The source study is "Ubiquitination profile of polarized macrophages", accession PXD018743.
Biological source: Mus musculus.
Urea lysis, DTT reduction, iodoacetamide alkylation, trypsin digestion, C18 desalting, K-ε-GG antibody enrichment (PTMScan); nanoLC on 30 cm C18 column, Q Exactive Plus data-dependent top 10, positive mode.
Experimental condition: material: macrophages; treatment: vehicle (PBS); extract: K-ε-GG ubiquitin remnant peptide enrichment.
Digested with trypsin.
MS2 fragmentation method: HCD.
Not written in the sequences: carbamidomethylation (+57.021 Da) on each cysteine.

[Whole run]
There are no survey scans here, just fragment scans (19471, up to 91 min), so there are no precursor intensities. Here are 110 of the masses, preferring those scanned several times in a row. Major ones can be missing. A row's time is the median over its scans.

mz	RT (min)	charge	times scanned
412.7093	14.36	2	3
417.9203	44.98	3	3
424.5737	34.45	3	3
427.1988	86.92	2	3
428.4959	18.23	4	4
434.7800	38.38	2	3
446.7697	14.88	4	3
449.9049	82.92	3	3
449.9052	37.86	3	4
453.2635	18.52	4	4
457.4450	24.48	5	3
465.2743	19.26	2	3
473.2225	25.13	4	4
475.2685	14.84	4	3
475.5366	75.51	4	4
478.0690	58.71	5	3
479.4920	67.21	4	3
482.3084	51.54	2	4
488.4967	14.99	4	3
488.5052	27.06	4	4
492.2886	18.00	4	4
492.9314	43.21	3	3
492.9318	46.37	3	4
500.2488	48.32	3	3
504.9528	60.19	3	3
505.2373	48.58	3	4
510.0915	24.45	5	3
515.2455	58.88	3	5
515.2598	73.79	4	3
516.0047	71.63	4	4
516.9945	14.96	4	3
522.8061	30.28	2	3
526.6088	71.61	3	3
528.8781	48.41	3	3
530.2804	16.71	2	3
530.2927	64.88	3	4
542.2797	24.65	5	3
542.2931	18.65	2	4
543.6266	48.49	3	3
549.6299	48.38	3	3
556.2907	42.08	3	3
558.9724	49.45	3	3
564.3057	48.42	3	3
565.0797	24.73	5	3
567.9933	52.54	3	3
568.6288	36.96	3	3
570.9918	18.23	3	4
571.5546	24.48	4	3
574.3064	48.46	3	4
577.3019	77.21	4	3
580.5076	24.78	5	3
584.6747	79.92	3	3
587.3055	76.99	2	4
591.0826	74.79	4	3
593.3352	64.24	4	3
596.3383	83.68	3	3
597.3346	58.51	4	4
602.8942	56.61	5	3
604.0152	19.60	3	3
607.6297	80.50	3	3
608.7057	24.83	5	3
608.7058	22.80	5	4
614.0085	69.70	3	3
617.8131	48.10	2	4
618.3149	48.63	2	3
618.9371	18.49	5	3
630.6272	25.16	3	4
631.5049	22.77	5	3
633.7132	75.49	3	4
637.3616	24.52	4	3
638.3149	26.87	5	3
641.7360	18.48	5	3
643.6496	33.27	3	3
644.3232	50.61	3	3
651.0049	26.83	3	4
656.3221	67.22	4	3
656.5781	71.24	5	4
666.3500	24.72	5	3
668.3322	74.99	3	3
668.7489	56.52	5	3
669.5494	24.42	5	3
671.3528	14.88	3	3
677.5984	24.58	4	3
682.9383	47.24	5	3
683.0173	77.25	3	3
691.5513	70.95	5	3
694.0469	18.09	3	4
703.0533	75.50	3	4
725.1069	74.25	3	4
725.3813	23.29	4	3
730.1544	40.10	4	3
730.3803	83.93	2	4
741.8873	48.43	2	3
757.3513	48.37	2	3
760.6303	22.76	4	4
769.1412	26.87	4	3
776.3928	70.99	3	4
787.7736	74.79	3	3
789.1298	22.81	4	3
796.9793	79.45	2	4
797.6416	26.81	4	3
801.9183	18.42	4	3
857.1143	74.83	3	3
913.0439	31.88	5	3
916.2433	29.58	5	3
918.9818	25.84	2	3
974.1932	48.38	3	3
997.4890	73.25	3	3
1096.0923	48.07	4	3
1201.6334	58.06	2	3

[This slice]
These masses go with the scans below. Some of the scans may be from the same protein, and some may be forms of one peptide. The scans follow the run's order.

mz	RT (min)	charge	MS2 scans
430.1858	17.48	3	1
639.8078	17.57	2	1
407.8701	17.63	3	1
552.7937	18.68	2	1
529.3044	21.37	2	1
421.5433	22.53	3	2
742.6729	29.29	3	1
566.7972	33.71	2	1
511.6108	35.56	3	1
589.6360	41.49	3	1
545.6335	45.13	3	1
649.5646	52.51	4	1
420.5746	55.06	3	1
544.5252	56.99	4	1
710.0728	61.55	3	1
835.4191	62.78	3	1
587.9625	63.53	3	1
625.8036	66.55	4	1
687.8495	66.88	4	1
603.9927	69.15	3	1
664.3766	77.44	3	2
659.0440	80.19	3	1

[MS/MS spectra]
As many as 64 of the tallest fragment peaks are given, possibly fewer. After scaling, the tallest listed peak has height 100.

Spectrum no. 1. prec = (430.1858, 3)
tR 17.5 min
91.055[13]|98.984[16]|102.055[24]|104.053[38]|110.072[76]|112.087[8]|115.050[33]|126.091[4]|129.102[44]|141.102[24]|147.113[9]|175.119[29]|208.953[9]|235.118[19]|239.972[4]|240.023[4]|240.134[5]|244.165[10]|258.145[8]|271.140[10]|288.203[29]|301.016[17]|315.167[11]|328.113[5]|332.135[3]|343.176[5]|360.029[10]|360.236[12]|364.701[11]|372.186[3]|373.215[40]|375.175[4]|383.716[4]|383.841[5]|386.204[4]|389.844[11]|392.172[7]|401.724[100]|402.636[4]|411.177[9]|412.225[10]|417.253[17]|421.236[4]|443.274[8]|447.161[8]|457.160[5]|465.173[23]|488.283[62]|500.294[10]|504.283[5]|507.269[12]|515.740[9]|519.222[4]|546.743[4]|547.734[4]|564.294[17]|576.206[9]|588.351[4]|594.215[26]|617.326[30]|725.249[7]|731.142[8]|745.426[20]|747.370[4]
Peak annotations: y1 at 175.119, y2 at 417.253, y3 at 564.294, b2 at 235.118, b4 at 465.173, b5 at 594.215, b6 at 725.249, y3-64 at 500.294, b3-18 at 332.135, b4-18 at 447.161, b5-18 at 576.206, PDD internal at 328.113, Imm-E at 102.055, Imm-M at 104.053, Imm-H at 110.072, Imm-R-17 at 112.087
Best candidate: HPDDEMM[Oxidation]K[GG]R
Confidence in the match: confident, 99%
From: Cartilage-associated protein (Crtap, Q9CYD3)

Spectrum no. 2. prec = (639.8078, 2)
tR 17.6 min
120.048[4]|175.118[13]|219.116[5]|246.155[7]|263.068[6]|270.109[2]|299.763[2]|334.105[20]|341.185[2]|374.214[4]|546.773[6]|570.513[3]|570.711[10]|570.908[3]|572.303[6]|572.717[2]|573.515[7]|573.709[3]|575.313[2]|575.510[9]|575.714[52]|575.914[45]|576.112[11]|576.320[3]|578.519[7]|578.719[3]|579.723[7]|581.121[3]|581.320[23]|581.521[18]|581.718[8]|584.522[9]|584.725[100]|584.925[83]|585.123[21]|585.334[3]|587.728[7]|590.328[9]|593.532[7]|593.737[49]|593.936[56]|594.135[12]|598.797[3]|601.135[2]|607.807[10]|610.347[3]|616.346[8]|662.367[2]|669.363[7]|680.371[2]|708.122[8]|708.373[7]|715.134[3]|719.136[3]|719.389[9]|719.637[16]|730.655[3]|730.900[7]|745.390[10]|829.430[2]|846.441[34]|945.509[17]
Peak annotations: y1 at 175.118, y2 at 246.155, y3 at 374.214, y4 at 616.346, y5 at 745.390, y6 at 846.441, y7 at 945.509, y8^2 at 546.773, b3 at 334.105, b3-64 at 270.109, prec-64^2 at 607.807
Best candidate: ADM[Oxidation]VTEK[GG]QAR
Confidence in the match: confident, 99%
From: Signal transducer and transcription activator 6 (Stat6, P52633)

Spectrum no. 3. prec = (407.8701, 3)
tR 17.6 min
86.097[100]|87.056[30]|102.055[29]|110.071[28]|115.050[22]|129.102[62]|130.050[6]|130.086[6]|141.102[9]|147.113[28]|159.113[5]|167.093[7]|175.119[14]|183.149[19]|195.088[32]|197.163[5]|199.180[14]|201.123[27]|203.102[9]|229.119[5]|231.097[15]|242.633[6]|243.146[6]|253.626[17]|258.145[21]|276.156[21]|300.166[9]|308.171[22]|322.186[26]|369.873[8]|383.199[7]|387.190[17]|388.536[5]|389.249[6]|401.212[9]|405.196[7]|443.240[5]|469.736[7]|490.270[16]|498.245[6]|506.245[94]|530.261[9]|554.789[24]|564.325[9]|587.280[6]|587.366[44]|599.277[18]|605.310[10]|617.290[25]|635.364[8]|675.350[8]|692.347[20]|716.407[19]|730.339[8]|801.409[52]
Peak annotations: y1 at 147.113, y2 at 276.156, y3 at 405.196, y3^2 at 203.102, y4 at 506.245, y4^2 at 253.626, y5 at 605.310, y6 at 692.347, b2 at 300.166, b3 at 401.212, b4 at 530.261, b5 at 617.290, y1-18 at 129.102, y1-17 at 130.086, y2-18 at 258.145, y3-18 at 387.190, b3-18 at 383.199, b5-18 at 599.277, Imm-E at 102.055
Best candidate: K[GG]GTESVTEEK
Confidence in the match: confident, 99%
From: Signal transducer and transcription activator 6 (Stat6, P52633)

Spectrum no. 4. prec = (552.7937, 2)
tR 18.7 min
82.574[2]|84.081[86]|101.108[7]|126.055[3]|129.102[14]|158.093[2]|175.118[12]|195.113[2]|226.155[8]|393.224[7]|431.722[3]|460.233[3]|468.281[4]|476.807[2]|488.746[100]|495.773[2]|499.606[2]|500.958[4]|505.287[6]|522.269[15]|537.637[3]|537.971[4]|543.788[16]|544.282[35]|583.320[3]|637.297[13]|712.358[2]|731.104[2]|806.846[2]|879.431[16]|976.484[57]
Peak annotations: y1 at 175.118, y3 at 393.224, y4 at 522.269, y5 at 637.297, y6 at 879.431, y7 at 976.484, y7^2 at 488.746, b2 at 226.155, b4 at 583.320, b5 at 712.358, y1-17 at 158.093, a1 at 101.108, prec-18^2 at 543.788, prec-17^2 at 544.282, Imm-K-17 at 84.081
Best candidate: KPK[GG]DEAFR
Confidence in the match: confident, 99%
From: Signal transducer and transcription activator 6 (Stat6, P52633)

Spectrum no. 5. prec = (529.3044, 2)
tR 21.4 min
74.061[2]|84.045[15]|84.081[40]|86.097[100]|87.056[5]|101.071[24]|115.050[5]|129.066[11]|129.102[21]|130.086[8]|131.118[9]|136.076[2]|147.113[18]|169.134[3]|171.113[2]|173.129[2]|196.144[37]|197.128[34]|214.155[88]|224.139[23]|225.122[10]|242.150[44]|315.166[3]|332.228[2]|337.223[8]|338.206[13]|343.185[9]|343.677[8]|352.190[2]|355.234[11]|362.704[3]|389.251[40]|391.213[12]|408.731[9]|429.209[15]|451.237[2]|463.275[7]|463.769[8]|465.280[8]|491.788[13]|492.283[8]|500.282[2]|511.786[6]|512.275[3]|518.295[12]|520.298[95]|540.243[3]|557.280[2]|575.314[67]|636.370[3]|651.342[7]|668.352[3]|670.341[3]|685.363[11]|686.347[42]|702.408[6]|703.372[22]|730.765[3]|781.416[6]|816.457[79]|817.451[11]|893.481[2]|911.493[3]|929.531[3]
Peak annotations: y1 at 147.113, y2 at 389.251, y3 at 518.295, y4 at 575.314, y5 at 703.372, y5^2 at 352.190, y6 at 816.457, y6^2 at 408.731, b2 at 242.150, b3 at 355.234, b7 at 911.493, y1-18 at 129.102, y1-17 at 130.086, y3-18 at 500.282, y5-18 at 685.363, y5-17 at 686.347, y5-18^2 at 343.185, y5-17^2 at 343.677, b2-18 at 224.139, b2-17 at 225.122, b3-18 at 337.223, b3-17 at 338.206, b6-18 at 651.342, b7-18 at 893.481, a1 at 101.071, a2 at 214.155, prec-18^2 at 520.298, GEK[GG] internal at 429.209, Imm-E-18 at 84.045, Imm-K-17 at 84.081, Imm-L/I at 86.097
Best candidate: QILQGEK[GG]K
Confidence in the match: confident, 99%
From: Signal transducer and transcription activator 6 (Stat6, P52633)

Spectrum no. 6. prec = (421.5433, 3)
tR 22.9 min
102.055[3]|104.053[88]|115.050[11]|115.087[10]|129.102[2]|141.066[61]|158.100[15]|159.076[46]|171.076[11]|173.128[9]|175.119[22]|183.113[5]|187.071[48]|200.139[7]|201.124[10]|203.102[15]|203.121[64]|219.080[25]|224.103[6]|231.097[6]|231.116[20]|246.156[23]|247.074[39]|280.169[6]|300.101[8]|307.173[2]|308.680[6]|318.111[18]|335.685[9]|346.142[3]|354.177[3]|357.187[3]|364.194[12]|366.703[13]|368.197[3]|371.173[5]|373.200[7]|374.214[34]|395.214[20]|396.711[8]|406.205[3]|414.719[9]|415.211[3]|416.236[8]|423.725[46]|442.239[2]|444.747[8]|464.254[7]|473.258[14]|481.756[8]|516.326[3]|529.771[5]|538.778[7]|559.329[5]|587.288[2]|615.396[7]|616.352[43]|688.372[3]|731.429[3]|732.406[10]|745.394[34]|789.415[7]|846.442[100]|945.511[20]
Against scan 2, this peptide measures about 15.99 Da lighter. Shared peaks include that scan's y1, y2, y3, y4, y5, y6 and y7. Moved by the same mass, divided by the ion's charge: that scan's b3 to 318.111, y8^2 to 538.778.
Peak annotations: y1 at 175.119, y2 at 246.156, y3 at 374.214, y4 at 616.352, y4^2 at 308.680, y5 at 745.394, y5^2 at 373.200, y6 at 846.442, y6^2 at 423.725, y7 at 945.511, y7^2 at 473.258, y8^2 at 538.778, b2 at 187.071, b3 at 318.111, y3-17 at 357.187, y5-18^2 at 364.194, y6-18^2 at 414.719, y6-17^2 at 415.211, y7-18^2 at 464.254, y8-18^2 at 529.771, y9-18^2 at 587.288, b3-18 at 300.101, a2 at 159.076, VT-28 internal at 173.128, VT-18 internal at 183.113, VT internal at 201.124, TE-28 internal at 203.102, MV-28 internal at 203.121, DM-28 internal at 219.080, TE internal at 231.097, MV internal at 231.116, DM internal at 247.074, DMV internal at 346.142, K[GG]QA internal at 442.239, Imm-E at 102.055, Imm-M at 104.053
Best candidate: ADMVTEK[GG]QAR
Confidence in the match: confident, 99%
From: Signal transducer and transcription activator 6 (Stat6, P52633)

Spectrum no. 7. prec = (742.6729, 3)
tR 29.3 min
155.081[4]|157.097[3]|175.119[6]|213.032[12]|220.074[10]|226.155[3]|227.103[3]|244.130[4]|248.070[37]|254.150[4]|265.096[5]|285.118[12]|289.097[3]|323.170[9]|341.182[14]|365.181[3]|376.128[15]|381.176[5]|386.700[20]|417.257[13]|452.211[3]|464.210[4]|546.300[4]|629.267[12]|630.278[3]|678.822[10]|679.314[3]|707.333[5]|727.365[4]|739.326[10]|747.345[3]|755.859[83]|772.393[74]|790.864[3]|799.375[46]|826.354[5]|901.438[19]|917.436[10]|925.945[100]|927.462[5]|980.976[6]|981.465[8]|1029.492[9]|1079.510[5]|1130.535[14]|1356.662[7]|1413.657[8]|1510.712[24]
Peak annotations: y1 at 175.119, y2 at 417.257, y3 at 546.300, y5 at 772.393, y5^2 at 386.700, y6 at 901.438, y7 at 1029.492, y8 at 1130.535, y10^2 at 678.822, y11 at 1413.657, y11^2 at 707.333, y12 at 1510.712, y12^2 at 755.859, y13^2 at 799.375, y16^2 at 925.945, b2 at 248.070, b3 at 376.128, b6 at 629.267, y12-17^2 at 747.345, y13-17^2 at 790.864, y16-17^2 at 917.436, y17-18^2 at 980.976, y17-17^2 at 981.465, a2 at 220.074, PG internal at 155.081, GV internal at 157.097, PE internal at 227.103, GVS internal at 244.130, PGV internal at 254.150, CQ internal at 289.097, PGVS internal at 341.182, PGPE internal at 381.176
Best candidate: SCQPGVSPGPETQEPEEK[GG]R
Confidence in the match: confident, 99%
From: FYVE, RhoGEF and PH domain-containing protein 2 (Fgd2, Q8BY35)

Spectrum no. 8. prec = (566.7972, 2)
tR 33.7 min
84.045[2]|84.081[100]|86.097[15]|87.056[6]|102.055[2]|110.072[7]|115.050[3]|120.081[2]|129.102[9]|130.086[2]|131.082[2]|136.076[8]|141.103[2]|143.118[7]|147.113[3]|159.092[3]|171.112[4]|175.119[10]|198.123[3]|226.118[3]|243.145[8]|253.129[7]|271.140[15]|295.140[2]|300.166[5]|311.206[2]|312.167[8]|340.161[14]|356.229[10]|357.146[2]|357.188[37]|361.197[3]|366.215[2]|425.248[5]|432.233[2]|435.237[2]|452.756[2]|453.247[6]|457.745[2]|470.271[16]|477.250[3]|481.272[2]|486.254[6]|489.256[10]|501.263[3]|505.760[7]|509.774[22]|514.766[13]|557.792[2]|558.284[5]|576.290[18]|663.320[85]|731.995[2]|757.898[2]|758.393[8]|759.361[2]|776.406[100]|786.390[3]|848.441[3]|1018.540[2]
Peak annotations: y1 at 175.119, y2 at 361.197, y3 at 432.233, y4 at 489.256, y5 at 576.290, y6 at 663.320, y7 at 776.406, y8 at 1018.540, y8^2 at 509.774, b2 at 357.188, b3 at 470.271, y7-18 at 758.393, y8-17^2 at 501.263, b2-17 at 340.161, b3-17 at 453.247, a1 at 87.056, prec-18^2 at 557.792, prec-17^2 at 558.284, K[GG]L internal at 356.229, Imm-L/I at 86.097, Imm-W at 159.092
Best candidate: NK[GG]LSSGAWR
Confidence in the match: confident, 99%
From: FYVE, RhoGEF and PH domain-containing protein 2 (Fgd2, Q8BY35)

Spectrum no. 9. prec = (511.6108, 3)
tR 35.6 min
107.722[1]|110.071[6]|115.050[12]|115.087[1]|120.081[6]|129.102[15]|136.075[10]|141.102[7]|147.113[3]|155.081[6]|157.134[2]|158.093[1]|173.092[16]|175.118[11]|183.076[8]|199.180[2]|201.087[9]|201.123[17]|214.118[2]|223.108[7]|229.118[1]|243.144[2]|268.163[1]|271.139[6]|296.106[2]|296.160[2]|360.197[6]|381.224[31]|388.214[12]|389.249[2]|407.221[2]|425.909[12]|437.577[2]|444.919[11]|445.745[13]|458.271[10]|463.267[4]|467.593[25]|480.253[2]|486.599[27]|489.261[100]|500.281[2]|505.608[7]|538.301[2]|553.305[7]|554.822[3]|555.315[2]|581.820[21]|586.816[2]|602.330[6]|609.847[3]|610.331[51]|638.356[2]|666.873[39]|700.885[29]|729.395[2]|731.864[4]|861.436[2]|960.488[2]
Peak annotations: y1 at 175.118, y4 at 458.271, y6^2 at 381.224, y7^2 at 445.745, y8^2 at 489.261, y9^2 at 610.331, y9^3 at 407.221, y10^2 at 666.873, y10^3 at 444.919, b2 at 201.087, y1-17 at 158.093, y8-17 at 960.488, y8-18^2 at 480.253, b2-18 at 183.076, b3-18 at 296.160, b4-18 at 538.301, a2 at 173.092, prec-18^3 at 505.608, Imm-F at 120.081
Best candidate: EALK[GG]SEFRPVSR
Confidence in the match: confident, 99%
From: FYVE, RhoGEF and PH domain-containing protein 2 (Fgd2, Q8BY35)

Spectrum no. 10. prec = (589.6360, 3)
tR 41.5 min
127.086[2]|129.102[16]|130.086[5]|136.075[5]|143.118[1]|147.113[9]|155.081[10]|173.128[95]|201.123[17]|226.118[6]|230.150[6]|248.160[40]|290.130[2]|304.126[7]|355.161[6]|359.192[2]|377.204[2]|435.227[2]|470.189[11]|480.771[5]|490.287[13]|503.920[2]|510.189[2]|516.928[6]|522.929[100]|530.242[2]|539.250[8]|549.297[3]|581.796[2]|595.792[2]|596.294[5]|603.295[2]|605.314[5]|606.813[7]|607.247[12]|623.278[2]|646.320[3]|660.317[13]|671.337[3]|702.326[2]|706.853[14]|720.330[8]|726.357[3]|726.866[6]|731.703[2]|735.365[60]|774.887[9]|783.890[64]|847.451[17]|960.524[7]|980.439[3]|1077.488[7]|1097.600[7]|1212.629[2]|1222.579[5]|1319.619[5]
Peak annotations: y1 at 147.113, y2 at 248.160, y3 at 377.204, y4 at 490.287, y5 at 605.314, y6 at 847.451, y7^2 at 480.771, y8 at 1097.600, y8^2 at 549.297, y9 at 1212.629, y9^2 at 606.813, y10^2 at 671.337, y11^2 at 706.853, y12^2 at 735.365, y13^2 at 783.890, y13^3 at 522.929, b2 at 201.123, b10^2 at 581.796, y1-18 at 129.102, y1-17 at 130.086, y2-18 at 230.150, y3-18 at 359.192, y12-18^2 at 726.357, y13-18^2 at 774.887, a2 at 173.128, PG-28 internal at 127.086, PG internal at 155.081, PGA internal at 226.118, PGAE internal at 355.161, PGAED internal at 470.189, PGAEDH internal at 607.247
Best candidate: SLPGAEDHIK[GG]DLETK
Confidence in the match: confident, 99%
From: Cartilage-associated protein (Crtap, Q9CYD3)

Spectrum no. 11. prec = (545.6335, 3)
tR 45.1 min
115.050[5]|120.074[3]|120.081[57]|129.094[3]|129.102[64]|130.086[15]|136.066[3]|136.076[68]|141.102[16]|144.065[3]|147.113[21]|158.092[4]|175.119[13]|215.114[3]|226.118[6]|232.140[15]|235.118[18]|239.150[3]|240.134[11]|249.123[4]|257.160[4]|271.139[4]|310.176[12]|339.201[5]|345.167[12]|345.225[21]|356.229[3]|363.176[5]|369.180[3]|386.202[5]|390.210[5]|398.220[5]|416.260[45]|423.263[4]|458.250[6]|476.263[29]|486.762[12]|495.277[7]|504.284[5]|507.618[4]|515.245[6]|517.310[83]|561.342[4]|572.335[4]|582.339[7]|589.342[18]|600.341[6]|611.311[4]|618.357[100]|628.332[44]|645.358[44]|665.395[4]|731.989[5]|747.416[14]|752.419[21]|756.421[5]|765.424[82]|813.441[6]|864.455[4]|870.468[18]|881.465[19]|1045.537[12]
Peak annotations: y1 at 175.119, y2 at 232.140, y3 at 345.225, y4 at 416.260, y5 at 517.310, y6 at 618.357, y7 at 765.424, y8^2 at 504.284, b2 at 257.160, b3 at 386.202, b4 at 515.245, b5 at 628.332, b6 at 870.468, y1-17 at 158.092, y2-17 at 215.114, y6-18 at 600.341, y7-18 at 747.416, y8-18^2 at 495.277, b2-18 at 239.150, b2-17 at 240.134, b2-18^2 at 120.081, b3-17 at 369.180, b4-18^2 at 249.123, b5-17 at 611.311, LK[GG] internal at 356.229, K[GG]F internal at 390.210
Best candidate: KQEELK[GG]FTTALGR
Confidence in the match: confident, 99%
From: Signal transducer and transcription activator 6 (Stat6, P52633)

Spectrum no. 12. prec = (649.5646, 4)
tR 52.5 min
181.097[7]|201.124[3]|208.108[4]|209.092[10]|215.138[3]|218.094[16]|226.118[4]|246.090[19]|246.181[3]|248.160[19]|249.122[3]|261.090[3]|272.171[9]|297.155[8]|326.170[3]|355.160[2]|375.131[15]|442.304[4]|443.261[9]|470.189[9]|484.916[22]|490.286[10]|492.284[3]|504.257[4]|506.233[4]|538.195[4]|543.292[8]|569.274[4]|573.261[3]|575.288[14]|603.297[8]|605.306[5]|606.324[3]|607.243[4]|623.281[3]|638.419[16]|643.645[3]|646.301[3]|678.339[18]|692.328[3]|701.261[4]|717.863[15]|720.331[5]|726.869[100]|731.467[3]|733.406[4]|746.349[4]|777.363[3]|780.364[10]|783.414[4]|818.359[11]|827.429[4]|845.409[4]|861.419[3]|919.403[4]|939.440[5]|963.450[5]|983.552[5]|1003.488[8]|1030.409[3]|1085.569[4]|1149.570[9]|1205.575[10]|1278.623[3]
Against scan 10, the neutral mass is about 828.34 Da heavier. Recurring here: that scan's y2, y4 and y5.
Peak annotations: y2 at 248.160, y4 at 490.286, y5 at 605.306, y6 at 733.406, y8 at 983.552, y8^2 at 492.284, y12^2 at 678.339, y13^2 at 726.869, y13^3 at 484.916, y14^2 at 783.414, b2 at 246.090, b3 at 375.131, b4 at 538.195, b5 at 701.261, y13-18^2 at 717.863, a2 at 218.094, SL internal at 201.124, PGA internal at 226.118, ME internal at 261.090, PGAE internal at 355.160, K[GG]SL internal at 443.261, PGAED internal at 470.189, YYK[GG] internal at 569.274, YK[GG]SL internal at 606.324, PGAEDH internal at 607.243
Best candidate: NMEYYK[GG]SLPGAEDHIKDLETK
Confidence in the match: confident, 99%
From: Cartilage-associated protein (Crtap, Q9CYD3)

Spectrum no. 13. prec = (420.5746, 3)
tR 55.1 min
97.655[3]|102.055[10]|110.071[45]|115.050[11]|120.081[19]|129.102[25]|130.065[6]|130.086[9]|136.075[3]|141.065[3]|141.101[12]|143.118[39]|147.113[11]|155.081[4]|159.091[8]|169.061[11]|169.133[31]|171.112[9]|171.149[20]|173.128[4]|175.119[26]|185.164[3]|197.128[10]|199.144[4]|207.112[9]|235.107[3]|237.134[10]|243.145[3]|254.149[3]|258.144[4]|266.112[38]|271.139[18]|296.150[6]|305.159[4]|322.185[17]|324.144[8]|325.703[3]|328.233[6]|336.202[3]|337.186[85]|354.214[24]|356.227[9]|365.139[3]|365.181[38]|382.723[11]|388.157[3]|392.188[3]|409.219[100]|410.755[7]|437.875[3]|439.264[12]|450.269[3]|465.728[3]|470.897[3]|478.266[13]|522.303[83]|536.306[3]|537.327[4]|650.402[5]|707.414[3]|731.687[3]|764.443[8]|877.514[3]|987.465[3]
Peak annotations: y1 at 175.119, y2 at 322.185, y3 at 409.219, y4 at 522.303, y5 at 764.443, y5^2 at 382.723, y6 at 877.514, y6^2 at 439.264, y8^2 at 537.327, y2-17 at 305.159, y3-17 at 392.188, b2-18 at 169.061, b3-18 at 266.112, b4-18 at 365.181, b5-18 at 478.266, a1 at 102.055, GP internal at 155.081, PV-28 internal at 169.133, PV internal at 197.128, SF-28 internal at 207.112, SF internal at 235.107, GPV internal at 254.149, LK[GG]-28 internal at 328.233, LK[GG] internal at 356.227, Imm-F at 120.081
Best candidate: EGPVLK[GG]ISFR
Confidence in the match: confident, 99%
From: FYVE, RhoGEF and PH domain-containing protein 2 (Fgd2, Q8BY35)

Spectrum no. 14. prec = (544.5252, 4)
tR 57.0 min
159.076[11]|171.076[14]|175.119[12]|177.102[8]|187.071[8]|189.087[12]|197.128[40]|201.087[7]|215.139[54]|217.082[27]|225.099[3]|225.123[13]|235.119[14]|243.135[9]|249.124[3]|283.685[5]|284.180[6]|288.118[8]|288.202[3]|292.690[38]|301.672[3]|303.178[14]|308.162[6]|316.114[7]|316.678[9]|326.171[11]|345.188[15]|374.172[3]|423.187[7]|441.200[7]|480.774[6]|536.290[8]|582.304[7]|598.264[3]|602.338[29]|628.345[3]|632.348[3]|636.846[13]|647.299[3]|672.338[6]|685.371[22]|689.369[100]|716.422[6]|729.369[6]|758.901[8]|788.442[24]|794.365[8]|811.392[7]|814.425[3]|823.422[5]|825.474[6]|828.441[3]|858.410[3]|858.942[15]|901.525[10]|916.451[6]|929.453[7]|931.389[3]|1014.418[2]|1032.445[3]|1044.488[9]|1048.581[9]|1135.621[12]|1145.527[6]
Peak annotations: y1 at 175.119, y2 at 303.178, y4 at 602.338, y4^2 at 301.672, y5 at 689.369, y5^2 at 345.188, y6 at 788.442, y7 at 901.525, y8 at 1048.581, y9 at 1135.621, y10^2 at 636.846, y11^2 at 685.371, y12^2 at 758.901, y13^2 at 823.422, y14^2 at 858.942, y15^2 at 916.451, b2 at 243.135, y5-17 at 672.338, y13-18^2 at 814.425, b2-18 at 225.123, b3-18 at 326.171, b4-18 at 441.200, a2 at 215.139, DA-28 internal at 159.076, DA internal at 187.071, TD-28 internal at 189.087, AE internal at 201.087, TD internal at 217.082, HS internal at 225.099, PH internal at 235.119, TDA internal at 288.118, DAE internal at 316.114, EFP internal at 374.172, PHSFL internal at 582.304
Best candidate: ELTDAEFPHSFLVSGK[GG]QR
Confidence in the match: confident, 99%
From: FYVE, RhoGEF and PH domain-containing protein 2 (Fgd2, Q8BY35)

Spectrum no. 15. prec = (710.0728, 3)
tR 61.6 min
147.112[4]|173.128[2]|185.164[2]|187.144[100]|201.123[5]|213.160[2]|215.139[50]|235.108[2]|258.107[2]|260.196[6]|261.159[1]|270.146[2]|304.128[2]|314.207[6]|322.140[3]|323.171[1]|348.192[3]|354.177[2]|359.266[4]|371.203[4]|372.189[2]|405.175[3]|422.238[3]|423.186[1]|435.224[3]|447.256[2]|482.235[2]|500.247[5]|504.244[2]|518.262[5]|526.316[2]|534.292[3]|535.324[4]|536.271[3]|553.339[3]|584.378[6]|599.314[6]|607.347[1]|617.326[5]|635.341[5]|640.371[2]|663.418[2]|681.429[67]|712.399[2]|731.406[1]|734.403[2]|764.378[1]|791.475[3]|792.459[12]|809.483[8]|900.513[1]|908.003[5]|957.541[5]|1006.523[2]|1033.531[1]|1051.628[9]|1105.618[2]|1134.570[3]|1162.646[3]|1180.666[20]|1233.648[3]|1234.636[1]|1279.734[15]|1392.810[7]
Peak annotations: y1 at 147.112, y2 at 260.196, y3 at 359.266, y5 at 584.378, y6 at 681.429, y7 at 809.483, y8 at 1051.628, y8^2 at 526.316, y9 at 1180.666, y10 at 1279.734, y10^2 at 640.371, y11 at 1392.810, y15^2 at 908.003, y16^2 at 957.541, b2 at 215.139, b3 at 314.207, y7-17 at 792.459, y9-18 at 1162.646, a2 at 187.144, VT-28 internal at 173.128, LV-28 internal at 185.164, VT internal at 201.123, LV internal at 213.160, SF internal at 235.108, FL internal at 261.159, SSF-18 internal at 304.128, SSF internal at 322.140, QPP internal at 323.171, SFL internal at 348.192, EK[GG]-18 internal at 354.177, K[GG]Q internal at 371.203, EK[GG] internal at 372.189, PPQV internal at 422.238, TSSF internal at 423.186, SSFL internal at 435.224, SFLV internal at 447.256, EK[GG]Q-18 internal at 482.235, EK[GG]Q internal at 500.247, PPQVL internal at 535.324, VEK[GG]Q internal at 599.314
Best candidate: TLVTSSFLVEK[GG]QPPQVLK
Confidence in the match: confident, 99%
From: Signal transducer and transcription activator 6 (Stat6, P52633)

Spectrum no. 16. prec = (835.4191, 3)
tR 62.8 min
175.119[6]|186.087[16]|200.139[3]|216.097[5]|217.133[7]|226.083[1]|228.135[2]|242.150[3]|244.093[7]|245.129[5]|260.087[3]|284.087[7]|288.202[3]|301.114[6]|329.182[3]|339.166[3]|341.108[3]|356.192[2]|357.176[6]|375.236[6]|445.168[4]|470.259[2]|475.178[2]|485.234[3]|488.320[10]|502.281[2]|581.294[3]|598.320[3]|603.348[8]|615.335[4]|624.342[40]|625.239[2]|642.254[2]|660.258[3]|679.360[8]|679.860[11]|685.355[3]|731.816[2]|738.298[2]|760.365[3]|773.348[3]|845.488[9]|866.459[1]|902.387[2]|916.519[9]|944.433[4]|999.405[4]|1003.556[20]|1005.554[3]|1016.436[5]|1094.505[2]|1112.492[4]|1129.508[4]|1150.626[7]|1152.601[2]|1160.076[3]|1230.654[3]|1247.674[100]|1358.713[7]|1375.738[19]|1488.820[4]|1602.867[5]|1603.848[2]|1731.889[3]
Peak annotations: y1 at 175.119, y2 at 288.202, y3 at 375.236, y4 at 488.320, y5 at 603.348, y6 at 845.488, y7 at 916.519, y8 at 1003.556, y8^2 at 502.281, y9 at 1150.626, y10 at 1247.674, y10^2 at 624.342, y11 at 1375.738, y12 at 1488.820, y13 at 1602.867, y14 at 1731.889, y14^2 at 866.459, y20^2 at 1160.076, b2 at 186.087, b3 at 301.114, b5 at 445.168, b7 at 660.258, b8 at 773.348, b9 at 902.387, b10 at 1016.436, b11 at 1129.508, y10-17 at 1230.654, y10-18^2 at 615.335, y11-17 at 1358.713, y11-18^2 at 679.360, y11-17^2 at 679.860, b3-17 at 284.087, b4-17 at 341.108, b7-18 at 642.254, b10-17 at 999.405, b11-17 at 1112.492, NI-28 internal at 200.139, SQ internal at 216.097, PF-28 internal at 217.133, NI internal at 228.135, QI internal at 242.150, QD internal at 244.093, PF internal at 245.129, DGS internal at 260.087, SQI internal at 329.182, IEN-18 internal at 339.166, NIQ internal at 356.192, IEN internal at 357.176, IENI internal at 470.259, QIEN internal at 485.234, PFSAK[GG]D internal at 760.365
Best candidate: GQDGSSQIENIQPFSAK[GG]DLSIR
Confidence in the match: confident, 99%
From: Signal transducer and transcription activator 6 (Stat6, P52633)

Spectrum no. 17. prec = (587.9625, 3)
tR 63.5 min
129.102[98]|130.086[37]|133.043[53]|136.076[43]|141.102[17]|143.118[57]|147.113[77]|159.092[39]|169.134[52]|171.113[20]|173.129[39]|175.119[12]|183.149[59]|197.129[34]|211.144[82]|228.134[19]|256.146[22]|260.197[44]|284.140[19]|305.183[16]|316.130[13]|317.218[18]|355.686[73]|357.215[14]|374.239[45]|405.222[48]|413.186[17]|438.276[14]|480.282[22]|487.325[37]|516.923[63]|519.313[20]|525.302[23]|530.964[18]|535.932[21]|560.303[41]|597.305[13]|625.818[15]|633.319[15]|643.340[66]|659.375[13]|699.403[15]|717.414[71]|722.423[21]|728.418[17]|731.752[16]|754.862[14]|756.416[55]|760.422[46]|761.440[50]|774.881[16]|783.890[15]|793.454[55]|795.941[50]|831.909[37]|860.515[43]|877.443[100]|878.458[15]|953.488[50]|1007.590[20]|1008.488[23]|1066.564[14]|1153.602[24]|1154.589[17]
Peak annotations: y1 at 147.113, y2 at 260.197, y3 at 374.239, y4 at 487.325, y6 at 717.414, y7 at 877.443, y8 at 1008.488, y9^2 at 625.818, y12^2 at 831.909, b2 at 197.129, y1-18 at 129.102, y1-17 at 130.086, y3-17 at 357.215, y6-18 at 699.403, a2 at 169.134, Imm-C(cam) at 133.043, Imm-W at 159.092
Best candidate: VPWEK[GG]MCETLNLK
Confidence in the match: confident, 99%
From: Signal transducer and transcription activator 6 (Stat6, P52633)

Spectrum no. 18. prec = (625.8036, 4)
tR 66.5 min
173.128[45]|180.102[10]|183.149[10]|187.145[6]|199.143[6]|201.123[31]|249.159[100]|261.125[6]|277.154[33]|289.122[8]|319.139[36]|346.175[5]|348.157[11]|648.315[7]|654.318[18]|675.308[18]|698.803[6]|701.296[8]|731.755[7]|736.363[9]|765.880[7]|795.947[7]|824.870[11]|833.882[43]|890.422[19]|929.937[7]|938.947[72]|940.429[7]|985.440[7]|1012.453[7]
Peak annotations: y2 at 319.139, y6 at 701.296, y8 at 985.440, y14^2 at 833.882, y15^2 at 890.422, y16^2 at 938.947, y17^2 at 1012.453, y17^3 at 675.308, b2 at 277.154, y14-18^2 at 824.870, y16-18^2 at 929.937, b3-18 at 346.175, a2 at 249.159, LS-28 internal at 173.128, LS internal at 201.123, IM[Oxidation] internal at 261.125, SIM[Oxidation] internal at 348.157
Best candidate: YLSIM[Oxidation]PLGTIHCIFHSTGHHY
Confidence in the match: probable, 90%
From: Oxysterol-binding protein 1 (Osbp, Q3B7Z2)

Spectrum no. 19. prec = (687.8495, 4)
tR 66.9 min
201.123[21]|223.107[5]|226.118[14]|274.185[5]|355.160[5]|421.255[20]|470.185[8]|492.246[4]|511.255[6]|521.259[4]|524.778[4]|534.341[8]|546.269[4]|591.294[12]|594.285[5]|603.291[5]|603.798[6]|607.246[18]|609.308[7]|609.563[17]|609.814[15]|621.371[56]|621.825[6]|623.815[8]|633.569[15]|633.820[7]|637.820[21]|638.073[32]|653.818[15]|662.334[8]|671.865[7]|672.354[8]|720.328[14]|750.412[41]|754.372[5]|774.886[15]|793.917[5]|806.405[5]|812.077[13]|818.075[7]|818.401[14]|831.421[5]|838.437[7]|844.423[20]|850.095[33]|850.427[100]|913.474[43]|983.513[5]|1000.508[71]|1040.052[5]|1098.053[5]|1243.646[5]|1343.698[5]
Relative to scan 10, this peptide measures about 981.48 Da heavier. The peaks in common include that scan's b2. Shifted by that mass, divided by the ion's charge: that scan's y8^2 to 1040.052 (y16^2 here), y13^3 to 850.095 (y21^3 here).
Peak annotations: y2 at 274.185, y3 at 421.255, y4 at 534.341, y5 at 621.371, y6 at 750.412, y7 at 913.474, y8 at 1000.508, y9^2 at 621.825, y10 at 1343.698, y10^2 at 672.354, y16^2 at 1040.052, y21^3 at 850.095, y21^4 at 637.820, b2 at 201.123, b10^2 at 524.778, y8-17^2 at 492.246, PGA internal at 226.118, PGAE internal at 355.160, PGAED internal at 470.185, TK[GG]SY internal at 594.285, PGAEDH internal at 607.246, y21^4 iso1 at 638.073
Best candidate: SLPGAEDHIKDLETK[GG]SYESLFVR
Confidence in the match: confident, 98%
From: Cartilage-associated protein (Crtap, Q9CYD3)

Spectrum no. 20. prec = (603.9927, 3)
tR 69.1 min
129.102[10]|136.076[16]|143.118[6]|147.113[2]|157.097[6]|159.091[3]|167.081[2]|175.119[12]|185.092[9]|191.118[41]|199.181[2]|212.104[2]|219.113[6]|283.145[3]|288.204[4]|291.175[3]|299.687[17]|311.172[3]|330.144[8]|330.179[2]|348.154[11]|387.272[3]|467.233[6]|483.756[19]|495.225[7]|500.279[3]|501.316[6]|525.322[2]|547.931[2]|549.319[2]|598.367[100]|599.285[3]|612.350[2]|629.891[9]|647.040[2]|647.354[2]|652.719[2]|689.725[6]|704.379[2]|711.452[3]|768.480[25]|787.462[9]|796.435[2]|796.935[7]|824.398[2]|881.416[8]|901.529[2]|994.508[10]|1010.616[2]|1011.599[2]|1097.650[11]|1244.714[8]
Peak annotations: y1 at 175.119, y2 at 288.204, y3 at 387.272, y4 at 501.316, y5 at 598.367, y5^2 at 299.687, y6 at 711.452, y7 at 768.480, y8 at 1010.616, y9 at 1097.650, y9^2 at 549.319, y10 at 1244.714, y13^2 at 796.435, b2 at 219.113, y5-17^2 at 291.175, a2 at 191.118, PS-28 internal at 157.097, PS-18 internal at 167.081, PS internal at 185.092, PN internal at 212.104, PNV internal at 311.172, PSY-18 internal at 330.144, SK[GG] internal at 330.179, PSY internal at 348.154, FPSY internal at 495.225, PSYFSK[GG] internal at 824.398, Imm-Y at 136.076
Best candidate: AFPSYFSK[GG]GIPNVLR
Confidence in the match: confident, 99%
From: Cytochrome b-c1 complex subunit 8 (Uqcrq, Q9CQ69)

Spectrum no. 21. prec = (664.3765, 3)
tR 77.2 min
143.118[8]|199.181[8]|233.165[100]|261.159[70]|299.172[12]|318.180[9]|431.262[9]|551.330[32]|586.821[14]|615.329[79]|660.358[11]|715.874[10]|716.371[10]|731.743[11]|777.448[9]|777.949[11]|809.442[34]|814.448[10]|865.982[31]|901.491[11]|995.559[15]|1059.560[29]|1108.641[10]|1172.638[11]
Peak annotations: y5 at 615.329, y7 at 814.448, y8 at 901.491, y10 at 1059.560, y11 at 1172.638, y11^2 at 586.821, y12^2 at 660.358, y15^2 at 809.442, y16^2 at 865.982, b2 at 261.159, b4 at 431.262, y5-64 at 551.330, y10-64 at 995.559, y11-64 at 1108.641, y13-17^2 at 715.874, b15-17^2 at 777.448, a2 at 233.165, GLQ internal at 299.172, FLG internal at 318.180, y13-17^2 iso1 at 716.371, b15-17^2 iso1 at 777.949
Best candidate: FLLGLQFLGTSAKPPM[Oxidation]VR
Confidence in the match: confident, 99%
From: Signal transducer and transcription activator 6 (Stat6, P52633)

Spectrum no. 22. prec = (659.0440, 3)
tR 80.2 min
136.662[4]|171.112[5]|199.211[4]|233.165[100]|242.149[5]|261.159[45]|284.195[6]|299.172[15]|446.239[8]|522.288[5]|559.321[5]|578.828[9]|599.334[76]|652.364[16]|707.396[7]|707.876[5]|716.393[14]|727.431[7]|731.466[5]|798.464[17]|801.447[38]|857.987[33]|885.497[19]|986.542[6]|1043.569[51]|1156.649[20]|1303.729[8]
Compared with scan 21, the neutral mass is about 16.00 Da lighter. Recurring here: that scan's b2. Moved by the same mass: that scan's y5 to 599.334, y7 to 798.464, y8 to 885.497, y10 to 1043.569, y11 to 1156.649.
Peak annotations: y5 at 599.334, y6 at 727.431, y7 at 798.464, y8 at 885.497, y9 at 986.542, y10 at 1043.569, y10^2 at 522.288, y11 at 1156.649, y11^2 at 578.828, y12 at 1303.729, y12^2 at 652.364, y13^2 at 716.393, y15^2 at 801.447, y16^2 at 857.987, b2 at 261.159, y13-18^2 at 707.396, y13-17^2 at 707.876, a2 at 233.165, LG internal at 171.112, LQ internal at 242.149, LLG internal at 284.195, GLQ internal at 299.172, GLQF internal at 446.239
Best candidate: FLLGLQFLGTSAKPPMVR
Confidence in the match: confident, 99%
From: Signal transducer and transcription activator 6 (Stat6, P52633)

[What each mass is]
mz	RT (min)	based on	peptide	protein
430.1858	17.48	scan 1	HPDDEMM[Oxidation]K[GG]R	Crtap
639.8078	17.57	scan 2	ADM[Oxidation]VTEK[GG]QAR	Stat6
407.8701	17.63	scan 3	K[GG]GTESVTEEK	Stat6
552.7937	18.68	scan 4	KPK[GG]DEAFR	Stat6
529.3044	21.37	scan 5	QILQGEK[GG]K	Stat6
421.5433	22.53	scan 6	ADMVTEK[GG]QAR	Stat6
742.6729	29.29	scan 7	SCQPGVSPGPETQEPEEK[GG]R	Fgd2
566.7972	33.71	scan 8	NK[GG]LSSGAWR	Fgd2
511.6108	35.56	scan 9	EALK[GG]SEFRPVSR	Fgd2
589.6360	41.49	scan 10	SLPGAEDHIK[GG]DLETK	Crtap
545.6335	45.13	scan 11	KQEELK[GG]FTTALGR	Stat6
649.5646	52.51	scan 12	NMEYYK[GG]SLPGAEDHIKDLETK	Crtap
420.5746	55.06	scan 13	EGPVLK[GG]ISFR	Fgd2
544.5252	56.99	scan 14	ELTDAEFPHSFLVSGK[GG]QR	Fgd2
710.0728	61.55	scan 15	TLVTSSFLVEK[GG]QPPQVLK	Stat6
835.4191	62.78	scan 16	GQDGSSQIENIQPFSAK[GG]DLSIR	Stat6
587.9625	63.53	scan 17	VPWEK[GG]MCETLNLK	Stat6
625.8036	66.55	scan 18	YLSIM[Oxidation]PLGTIHCIFHSTGHHY	Osbp
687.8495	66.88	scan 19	SLPGAEDHIKDLETK[GG]SYESLFVR	Crtap
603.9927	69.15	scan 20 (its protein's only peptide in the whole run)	AFPSYFSK[GG]GIPNVLR	Uqcrq (rests on one peptide)
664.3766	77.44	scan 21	FLLGLQFLGTSAKPPM[Oxidation]VR	Stat6
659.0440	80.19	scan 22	FLLGLQFLGTSAKPPMVR	Stat6

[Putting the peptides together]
- Scans 1, 10, 12 and 19: 4 peptides of Cartilage-associated protein (Crtap, Q9CYD3). These scans cover residues 174-211 of its 400 residues.
- Scans 2, 3, 4, 5, 6, 11, 15, 16, 17, 21 and 22: 9 peptides of Signal transducer and transcription activator 6 (Stat6, P52633). These scans cover residues 101-108, 124-136, 267-284, 295-322, 374-383, 446-458, 579-600 and 619-626 of its 837 residues.
- Scans 7, 8, 9, 13 and 14: 5 peptides of FYVE, RhoGEF and PH domain-containing protein 2 (Fgd2, Q8BY35). These scans cover residues 58-69, 77-85, 87-105, 323-332 and 377-394 of its 655 residues.